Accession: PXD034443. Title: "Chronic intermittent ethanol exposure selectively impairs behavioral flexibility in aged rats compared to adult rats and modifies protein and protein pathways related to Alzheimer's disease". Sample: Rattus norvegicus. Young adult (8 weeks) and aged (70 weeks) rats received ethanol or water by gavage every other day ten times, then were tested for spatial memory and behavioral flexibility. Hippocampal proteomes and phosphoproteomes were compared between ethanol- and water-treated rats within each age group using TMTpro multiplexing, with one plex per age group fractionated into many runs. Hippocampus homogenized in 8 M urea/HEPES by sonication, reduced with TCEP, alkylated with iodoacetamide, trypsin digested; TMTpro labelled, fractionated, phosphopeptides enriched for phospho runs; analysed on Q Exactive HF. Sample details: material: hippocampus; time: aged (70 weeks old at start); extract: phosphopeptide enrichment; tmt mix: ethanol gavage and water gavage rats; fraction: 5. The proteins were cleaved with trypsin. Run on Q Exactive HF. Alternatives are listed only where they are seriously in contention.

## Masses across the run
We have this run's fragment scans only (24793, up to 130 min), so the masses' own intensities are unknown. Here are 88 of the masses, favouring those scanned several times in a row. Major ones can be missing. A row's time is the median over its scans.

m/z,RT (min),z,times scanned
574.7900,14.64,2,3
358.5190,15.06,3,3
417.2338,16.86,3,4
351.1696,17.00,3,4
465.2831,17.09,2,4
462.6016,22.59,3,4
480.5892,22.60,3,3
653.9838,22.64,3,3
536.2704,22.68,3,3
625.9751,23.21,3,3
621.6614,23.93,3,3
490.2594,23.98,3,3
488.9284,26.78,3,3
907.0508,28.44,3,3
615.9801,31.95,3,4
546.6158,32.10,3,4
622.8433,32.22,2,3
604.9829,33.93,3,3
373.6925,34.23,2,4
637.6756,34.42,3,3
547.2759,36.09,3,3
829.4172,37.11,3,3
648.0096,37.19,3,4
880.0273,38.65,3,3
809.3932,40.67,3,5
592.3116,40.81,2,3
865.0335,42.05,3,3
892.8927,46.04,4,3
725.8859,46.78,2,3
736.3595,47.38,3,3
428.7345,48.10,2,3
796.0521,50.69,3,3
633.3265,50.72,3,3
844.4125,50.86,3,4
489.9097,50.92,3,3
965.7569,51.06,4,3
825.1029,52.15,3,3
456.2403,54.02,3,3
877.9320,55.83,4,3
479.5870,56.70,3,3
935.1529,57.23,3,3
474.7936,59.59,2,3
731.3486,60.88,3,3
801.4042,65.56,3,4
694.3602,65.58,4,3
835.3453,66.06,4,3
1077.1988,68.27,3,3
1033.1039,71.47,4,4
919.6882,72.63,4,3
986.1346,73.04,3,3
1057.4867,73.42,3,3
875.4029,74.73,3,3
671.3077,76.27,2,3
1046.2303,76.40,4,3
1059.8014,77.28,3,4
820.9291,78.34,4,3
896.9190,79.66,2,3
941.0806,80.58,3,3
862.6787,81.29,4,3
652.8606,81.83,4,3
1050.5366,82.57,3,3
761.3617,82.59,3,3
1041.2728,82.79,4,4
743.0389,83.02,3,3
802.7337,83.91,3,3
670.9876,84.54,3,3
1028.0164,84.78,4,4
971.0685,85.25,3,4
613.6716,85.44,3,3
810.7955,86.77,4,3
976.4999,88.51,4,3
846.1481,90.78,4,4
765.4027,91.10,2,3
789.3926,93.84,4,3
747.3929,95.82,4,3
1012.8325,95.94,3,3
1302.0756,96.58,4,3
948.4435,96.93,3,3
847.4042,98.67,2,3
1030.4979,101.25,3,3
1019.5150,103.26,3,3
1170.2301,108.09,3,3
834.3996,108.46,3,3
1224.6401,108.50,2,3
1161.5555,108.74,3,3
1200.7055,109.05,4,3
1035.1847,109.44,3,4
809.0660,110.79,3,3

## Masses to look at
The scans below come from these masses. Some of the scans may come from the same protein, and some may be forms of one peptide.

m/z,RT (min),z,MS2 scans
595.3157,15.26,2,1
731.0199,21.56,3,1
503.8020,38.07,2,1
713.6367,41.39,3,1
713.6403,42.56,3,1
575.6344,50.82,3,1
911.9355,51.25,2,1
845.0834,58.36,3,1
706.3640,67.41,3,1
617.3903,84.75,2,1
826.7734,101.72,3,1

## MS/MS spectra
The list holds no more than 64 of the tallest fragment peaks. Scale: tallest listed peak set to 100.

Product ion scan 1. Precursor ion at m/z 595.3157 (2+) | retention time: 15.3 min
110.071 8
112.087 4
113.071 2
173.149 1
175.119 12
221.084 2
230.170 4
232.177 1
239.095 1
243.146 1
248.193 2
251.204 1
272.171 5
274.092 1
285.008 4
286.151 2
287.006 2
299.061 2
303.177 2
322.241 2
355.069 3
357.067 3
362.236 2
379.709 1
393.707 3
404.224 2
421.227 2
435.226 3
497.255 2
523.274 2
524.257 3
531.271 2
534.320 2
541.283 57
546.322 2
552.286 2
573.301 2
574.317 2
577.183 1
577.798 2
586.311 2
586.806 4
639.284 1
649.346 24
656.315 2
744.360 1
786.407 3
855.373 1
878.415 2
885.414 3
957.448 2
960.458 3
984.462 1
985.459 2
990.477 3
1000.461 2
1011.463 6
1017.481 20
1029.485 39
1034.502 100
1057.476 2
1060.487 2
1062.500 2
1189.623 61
Peak annotations:
y1 175.119
y2 303.177
y3 404.224
y4 541.283
y5 656.315
b1 362.236
b3 534.320
b4 649.346
b5 786.407
b5++ 393.707
y2-NH3 286.151
y4-H2O 523.274
y4-NH3 524.257
y5-NH3 639.284
b6-H2O++ 435.226
prec-H2O++ 586.311
prec-NH3++ 586.806
prec 1189.623
immonium H 110.071
immonium R-NH3 112.087
Potential peptides:
  (tmtpro)-GATDHTQR 99%
Source protein: Cytoplasmic dynein 1 heavy chain 1 (Dync1h1, P38650)

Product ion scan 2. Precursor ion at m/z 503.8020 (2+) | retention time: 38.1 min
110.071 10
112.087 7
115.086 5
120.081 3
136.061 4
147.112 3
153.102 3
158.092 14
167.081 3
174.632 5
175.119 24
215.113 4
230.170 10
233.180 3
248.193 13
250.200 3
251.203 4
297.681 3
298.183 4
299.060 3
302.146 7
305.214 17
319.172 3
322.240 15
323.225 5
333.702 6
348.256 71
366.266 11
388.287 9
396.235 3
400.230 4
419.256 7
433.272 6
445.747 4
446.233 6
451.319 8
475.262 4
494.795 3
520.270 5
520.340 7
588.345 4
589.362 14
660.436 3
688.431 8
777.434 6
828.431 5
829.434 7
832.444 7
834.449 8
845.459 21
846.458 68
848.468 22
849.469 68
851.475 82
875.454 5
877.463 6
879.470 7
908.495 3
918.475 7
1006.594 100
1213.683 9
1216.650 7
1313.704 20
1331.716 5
Peak annotations:
y1 175.119
y3 319.172
y5 475.262
y6 588.345
b1 419.256
b3 589.362
b4 688.431
y1-NH3 158.092
y2-NH3 215.113
y3-NH3 302.146
y4-H2O 400.230
a4 660.436
prec-H2O++ 494.795
prec 1006.594
immonium R-NH3 112.087
intact tag 305.214
Potential peptides:
  (tmtpro)-NLGVSGR 90%
Source protein: Cytoplasmic dynein 1 heavy chain 1 (Dync1h1, P38650)

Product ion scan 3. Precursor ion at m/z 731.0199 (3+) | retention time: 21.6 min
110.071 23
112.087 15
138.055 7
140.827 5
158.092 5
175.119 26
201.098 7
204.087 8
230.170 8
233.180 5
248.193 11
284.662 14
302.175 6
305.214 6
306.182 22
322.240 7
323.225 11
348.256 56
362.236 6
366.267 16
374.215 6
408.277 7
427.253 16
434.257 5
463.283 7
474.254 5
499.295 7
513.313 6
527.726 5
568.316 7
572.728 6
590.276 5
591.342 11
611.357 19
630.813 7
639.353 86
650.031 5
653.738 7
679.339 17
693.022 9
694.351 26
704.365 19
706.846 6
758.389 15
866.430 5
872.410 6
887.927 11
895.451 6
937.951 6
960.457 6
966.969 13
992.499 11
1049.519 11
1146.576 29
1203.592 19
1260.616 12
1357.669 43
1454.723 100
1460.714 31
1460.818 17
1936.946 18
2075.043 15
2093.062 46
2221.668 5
Peak annotations:
y1 175.119
y4 374.215
y7 758.389
y8 895.451
y9 992.499
y10 1049.519
y11 1146.576
y12 1203.592
y13 1260.616
y13++ 630.813
y14 1357.669
y14++ 679.339
y15 1454.723
b1 362.236
b2 499.295
y1-NH3 158.092
y18-H3PO4++ 866.430
b3-H3PO4 568.316
b3-H3PO4++ 284.662
b4-H3PO4 639.353
b8-H3PO4++ 474.254
immonium H 110.071
immonium R-NH3 112.087
intact tag 305.214
Potential peptides:
  (tmtpro)-GHS(ph)APPGGPGPHQQQAGAR 99%
Source protein: Similar to RIKEN cDNA 2010107G23 (Predicted), isoform CRA_a (Fam241b, F7EPJ6)

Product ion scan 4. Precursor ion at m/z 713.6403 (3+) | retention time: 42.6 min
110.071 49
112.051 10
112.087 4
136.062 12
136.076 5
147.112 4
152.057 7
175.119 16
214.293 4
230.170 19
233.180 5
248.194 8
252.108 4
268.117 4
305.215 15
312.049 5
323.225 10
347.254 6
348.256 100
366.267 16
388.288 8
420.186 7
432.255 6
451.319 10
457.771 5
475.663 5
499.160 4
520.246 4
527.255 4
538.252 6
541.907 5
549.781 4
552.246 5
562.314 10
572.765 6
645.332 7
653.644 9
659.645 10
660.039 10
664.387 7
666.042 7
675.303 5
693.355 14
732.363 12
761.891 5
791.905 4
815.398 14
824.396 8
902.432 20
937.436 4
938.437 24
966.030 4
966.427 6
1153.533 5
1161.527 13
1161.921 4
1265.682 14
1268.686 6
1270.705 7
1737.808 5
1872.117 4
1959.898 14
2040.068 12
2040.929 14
Peak annotations:
y1 175.119
y4 432.255
b2 562.314
b3 693.355
b4 824.396
b5 938.437
b6++ 538.252
y7-H3PO4 645.332
y8-H3PO4 732.363
y10-H3PO4 966.427
y11-H3PO4++ 552.246
b7-H2O++ 572.765
immonium H 110.071
immonium R-NH3 112.087
intact tag 305.215
Potential peptides:
  (tmtpro)-EQMMNHSM(ox)SSGS(ph)GSLR 45%
  (tmtpro)-EQMMNHSM(ox)SS(ph)GSGSLR 35%
  (tmtpro)-EQMMNHS(ph)M(ox)SSGSGSLR 10%
  (tmtpro)-EQMMNHSM(ox)S(ph)SGSGSLR 5%
The fragments leave the site open.
Source protein: Disks large homolog 2 (Dlg2, Q63622)

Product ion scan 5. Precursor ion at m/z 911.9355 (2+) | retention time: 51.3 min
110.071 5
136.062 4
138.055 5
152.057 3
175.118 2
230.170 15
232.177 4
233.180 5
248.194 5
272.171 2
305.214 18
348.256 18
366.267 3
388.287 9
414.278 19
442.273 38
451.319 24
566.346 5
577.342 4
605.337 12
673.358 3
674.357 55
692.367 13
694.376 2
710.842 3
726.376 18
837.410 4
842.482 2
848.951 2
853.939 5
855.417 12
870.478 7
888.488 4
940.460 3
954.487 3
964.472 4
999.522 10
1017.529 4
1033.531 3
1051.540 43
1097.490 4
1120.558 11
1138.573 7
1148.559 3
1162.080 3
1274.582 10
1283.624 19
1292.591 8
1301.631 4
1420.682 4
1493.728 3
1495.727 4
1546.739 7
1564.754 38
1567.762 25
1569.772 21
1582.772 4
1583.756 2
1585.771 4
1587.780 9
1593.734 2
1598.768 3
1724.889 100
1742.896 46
Peak annotations:
y1 451.319
y2 566.346
y3 726.376
y4 855.417
y5 954.487
y6 1051.540
b1 442.273
b2 605.337
b6 1097.490
y4-H2O 837.410
y6-H2O 1033.531
y7-H3PO4 1120.558
y8-H3PO4 1283.624
b3-H3PO4 674.357
b5-H3PO4 870.478
b6-H3PO4 999.522
b8-H3PO4 1274.582
a1 414.278
a2 577.342
immonium H 110.071
intact tag 305.214
Potential peptides:
  (tmtpro)-HYS(ph)PVEC(cam)DK(tmtpro) 99%
Source protein: Disks large homolog 2 (Dlg2, Q63622)

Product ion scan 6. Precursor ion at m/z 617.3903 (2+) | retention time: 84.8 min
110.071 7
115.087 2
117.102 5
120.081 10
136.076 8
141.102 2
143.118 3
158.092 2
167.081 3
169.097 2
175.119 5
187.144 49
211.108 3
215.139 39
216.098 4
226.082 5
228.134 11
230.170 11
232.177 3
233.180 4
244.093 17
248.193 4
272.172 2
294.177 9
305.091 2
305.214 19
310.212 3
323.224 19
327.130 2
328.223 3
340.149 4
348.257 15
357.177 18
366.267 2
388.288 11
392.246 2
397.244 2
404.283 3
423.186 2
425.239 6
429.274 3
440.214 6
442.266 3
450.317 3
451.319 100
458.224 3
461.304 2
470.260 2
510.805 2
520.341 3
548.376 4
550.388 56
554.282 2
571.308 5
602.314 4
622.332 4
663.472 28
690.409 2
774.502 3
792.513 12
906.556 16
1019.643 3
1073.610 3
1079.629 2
Peak annotations:
y1 451.319
y2 550.388
y3 663.472
y4 792.513
y5 906.556
y6 1019.643
b2 215.139
b3 328.223
b4 442.266
b5 571.308
y4-H2O 774.502
b3-H2O 310.212
b4-NH3 425.239
b5-NH3 554.282
a2 187.144
internal-NE-CO 216.098
internal-NE-H2O 226.082
internal-IN 228.134
internal-NE 244.093
internal-INE 357.177
internal-LINE 470.260
intact tag 305.214
Potential peptides:
  TLINELVK(tmtpro) 99%
Source protein: Cytoplasmic dynein 1 heavy chain 1 (Dync1h1, P38650)

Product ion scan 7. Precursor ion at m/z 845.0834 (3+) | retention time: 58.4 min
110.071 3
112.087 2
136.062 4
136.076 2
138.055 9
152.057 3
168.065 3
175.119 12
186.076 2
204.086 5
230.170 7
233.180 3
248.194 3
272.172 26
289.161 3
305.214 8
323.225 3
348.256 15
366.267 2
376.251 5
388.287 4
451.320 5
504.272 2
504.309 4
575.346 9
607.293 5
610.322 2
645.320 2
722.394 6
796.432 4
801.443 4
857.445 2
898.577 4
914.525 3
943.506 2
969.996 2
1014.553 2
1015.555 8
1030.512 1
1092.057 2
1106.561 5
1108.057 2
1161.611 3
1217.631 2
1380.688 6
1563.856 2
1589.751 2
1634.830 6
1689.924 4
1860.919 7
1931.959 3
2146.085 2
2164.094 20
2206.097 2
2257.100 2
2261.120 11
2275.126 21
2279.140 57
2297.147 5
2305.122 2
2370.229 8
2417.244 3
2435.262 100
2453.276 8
Peak annotations:
y1 175.119
y2 272.172
b1 376.251
b2 504.309
b3 575.346
b5 801.443
b6 914.525
b12++ 857.445
b15++ 969.996
y8-H3PO4 722.394
y10-H3PO4++ 504.272
y15-H3PO4 1634.830
y17-H3PO4 1860.919
y18-H3PO4 1931.959
y19-H3PO4++ 1030.512
b18-H3PO4 2164.094
a1 348.256
immonium R-NH3 112.087
intact tag 305.214
Potential peptides:
  (tmtpro)-AQAPELQQEEERPGAVGS(ph)PR 99%
Source protein: IQ motif and SEC7 domain-containing protein 3 (Iqsec3, Q76M68)

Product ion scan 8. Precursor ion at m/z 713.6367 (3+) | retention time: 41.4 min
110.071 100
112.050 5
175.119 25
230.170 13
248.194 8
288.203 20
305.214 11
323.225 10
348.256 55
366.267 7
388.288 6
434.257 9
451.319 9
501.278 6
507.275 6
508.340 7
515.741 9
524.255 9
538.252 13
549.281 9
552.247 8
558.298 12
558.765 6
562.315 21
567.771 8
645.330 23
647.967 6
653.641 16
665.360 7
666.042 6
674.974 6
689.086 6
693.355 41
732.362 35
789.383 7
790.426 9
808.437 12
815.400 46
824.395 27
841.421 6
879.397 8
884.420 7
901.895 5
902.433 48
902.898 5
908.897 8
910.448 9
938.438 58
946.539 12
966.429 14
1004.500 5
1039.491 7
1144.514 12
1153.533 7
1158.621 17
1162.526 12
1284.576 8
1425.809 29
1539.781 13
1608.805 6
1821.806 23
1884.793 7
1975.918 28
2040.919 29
Peak annotations:
y1 175.119
y2 288.203
b1 434.257
b2 562.315
b3 693.355
b4 824.395
b5 938.438
b6++ 538.252
b7 1162.526
y5-H3PO4 501.278
y6-H3PO4 558.298
y7-H3PO4 645.330
y8-H3PO4 732.362
y9-H3PO4 879.397
y10-H3PO4 966.429
y11-H3PO4++ 552.247
b7-H2O 1144.514
a3 665.360
a5 910.448
immonium H 110.071
intact tag 305.214
Potential peptides:
  (tmtpro)-EQMMNHSM(ox)SSGSGS(ph)LR 65%
  (tmtpro)-EQMMNHSM(ox)SSGS(ph)GSLR 30%
The fragments leave the site open.
Source protein: Disks large homolog 2 (Dlg2, Q63622)

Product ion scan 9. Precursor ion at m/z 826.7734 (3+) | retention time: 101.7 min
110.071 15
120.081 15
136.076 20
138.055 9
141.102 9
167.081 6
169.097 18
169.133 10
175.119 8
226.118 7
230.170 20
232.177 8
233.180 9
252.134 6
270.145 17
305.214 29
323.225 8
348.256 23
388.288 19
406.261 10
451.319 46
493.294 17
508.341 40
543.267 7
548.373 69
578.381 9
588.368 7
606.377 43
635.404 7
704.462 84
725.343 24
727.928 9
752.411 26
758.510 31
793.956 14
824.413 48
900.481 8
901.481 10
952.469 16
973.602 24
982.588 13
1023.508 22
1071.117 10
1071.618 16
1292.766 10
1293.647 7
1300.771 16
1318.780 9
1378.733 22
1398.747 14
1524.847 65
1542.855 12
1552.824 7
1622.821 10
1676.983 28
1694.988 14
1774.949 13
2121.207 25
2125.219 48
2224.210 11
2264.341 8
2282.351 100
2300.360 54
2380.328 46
Peak annotations:
y1 451.319
y2 548.373
y4 758.510
y9 1398.747
b1 406.261
b2 493.294
b3 606.377
y9-H3PO4 1300.771
y13-H3PO4 1774.949
b3-H2O 588.368
b7-H3PO4 982.588
b10-H3PO4 1292.766
b12-H3PO4 1622.821
a3 578.381
immonium Y 136.076
intact tag 305.214
Potential peptides:
  (tmtpro)-TSLPPIS(ph)PGRYS(ph)PIPK(tmtpro) 98%
Source protein: Disks large homolog 2 (Dlg2, Q63622)

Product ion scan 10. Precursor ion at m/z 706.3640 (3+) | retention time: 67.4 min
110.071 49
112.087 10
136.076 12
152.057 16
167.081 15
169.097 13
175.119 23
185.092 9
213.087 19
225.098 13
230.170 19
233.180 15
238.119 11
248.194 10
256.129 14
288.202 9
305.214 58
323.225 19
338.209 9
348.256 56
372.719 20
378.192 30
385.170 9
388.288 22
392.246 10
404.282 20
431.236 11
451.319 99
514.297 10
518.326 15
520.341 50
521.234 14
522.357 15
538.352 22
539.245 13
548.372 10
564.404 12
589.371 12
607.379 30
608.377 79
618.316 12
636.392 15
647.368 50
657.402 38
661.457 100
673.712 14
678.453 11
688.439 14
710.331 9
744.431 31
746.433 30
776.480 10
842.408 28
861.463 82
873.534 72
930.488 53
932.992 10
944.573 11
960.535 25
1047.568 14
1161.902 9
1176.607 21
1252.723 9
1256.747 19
Peak annotations:
y1 451.319
y2 618.316
y3++ 378.192
y4 842.408
b1 404.282
b2 518.326
b3 647.368
b4 746.433
b5 861.463
b6 960.535
b7 1047.568
b8 1176.607
y2-H3PO4 520.341
y3-H3PO4 657.402
y4-H3PO4 744.431
y4-H3PO4++ 372.719
immonium H 110.071
intact tag 305.214
Potential peptides:
  (tmtpro)-VNEVDVSEVSHS(ph)K(tmtpro) 98%
Source protein: Disks large homolog 2 (Dlg2, Q63622)

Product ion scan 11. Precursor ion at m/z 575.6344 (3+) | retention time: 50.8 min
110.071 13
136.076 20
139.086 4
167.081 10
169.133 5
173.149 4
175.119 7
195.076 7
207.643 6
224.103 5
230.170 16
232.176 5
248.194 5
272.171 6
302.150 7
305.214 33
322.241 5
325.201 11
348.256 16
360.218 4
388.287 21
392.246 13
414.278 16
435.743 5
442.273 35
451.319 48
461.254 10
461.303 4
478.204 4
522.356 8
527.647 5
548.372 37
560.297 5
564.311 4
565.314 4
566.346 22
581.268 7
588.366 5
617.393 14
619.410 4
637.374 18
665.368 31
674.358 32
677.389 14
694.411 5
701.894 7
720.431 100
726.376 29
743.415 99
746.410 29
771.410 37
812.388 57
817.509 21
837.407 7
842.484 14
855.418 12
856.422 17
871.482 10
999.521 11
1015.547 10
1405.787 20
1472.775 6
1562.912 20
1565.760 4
Compared with scan 5, this peptide measures about 97.98 Da lighter. Shared peaks include scan 5's b1, y1, y2, y3 and y4. Shifted by that mass: scan 5's b6 to 999.521.
Peak annotations:
y1 451.319
y2 566.346
y3 726.376
y4 855.418
b1 442.273
b3 674.358
b4 771.410
b5++ 435.743
b6 999.521
y4-H2O 837.407
a1 414.278
a4 743.415
immonium H 110.071
immonium Y 136.076
intact tag 305.214
Potential peptides:
  (tmtpro)-HYS(-h2o)PVEC(cam)DK(tmtpro) 80%
Source protein: Disks large homolog 2 (Dlg2, Q63622), if the peptide is right

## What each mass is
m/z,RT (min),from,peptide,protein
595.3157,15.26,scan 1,(tmtpro)-GATDHTQR,Dync1h1
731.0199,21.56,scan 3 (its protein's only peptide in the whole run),(tmtpro)-GHS(ph)APPGGPGPHQQQAGAR,Fam241b (rests on one peptide)
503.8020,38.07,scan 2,(tmtpro)-NLGVSGR,Dync1h1
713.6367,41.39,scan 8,(tmtpro)-EQMMNHSM(ox)SSGSGS(ph)LR (site uncertain),Dlg2
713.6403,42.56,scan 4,(tmtpro)-EQMMNHSM(ox)SSGS(ph)GSLR (site uncertain),Dlg2
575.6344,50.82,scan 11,(tmtpro)-HYS(-h2o)PVEC(cam)DK(tmtpro) (uncertain),"Dlg2, if the peptide is right"
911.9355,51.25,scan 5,(tmtpro)-HYS(ph)PVEC(cam)DK(tmtpro),Dlg2
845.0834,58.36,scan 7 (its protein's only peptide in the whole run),(tmtpro)-AQAPELQQEEERPGAVGS(ph)PR,Iqsec3 (rests on one peptide)
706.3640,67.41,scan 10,(tmtpro)-VNEVDVSEVSHS(ph)K(tmtpro),Dlg2
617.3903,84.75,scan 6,TLINELVK(tmtpro),Dync1h1
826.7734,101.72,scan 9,(tmtpro)-TSLPPIS(ph)PGRYS(ph)PIPK(tmtpro),Dlg2

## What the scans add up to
- Scans 1, 2 and 6: 3 peptides of Cytoplasmic dynein 1 heavy chain 1 (Dync1h1, P38650). These scans cover residues 708-714, 3846-3853 and 4448-4455 of its 4644 residues.
- Scans 4, 5, 8, 9 and 10: 4 peptides of Disks large homolog 2 (Dlg2, Q63622). These scans cover residues 153-165, 317-332, 363-371 and 517-532 of its 852 residues. Scan 11 may belong here too.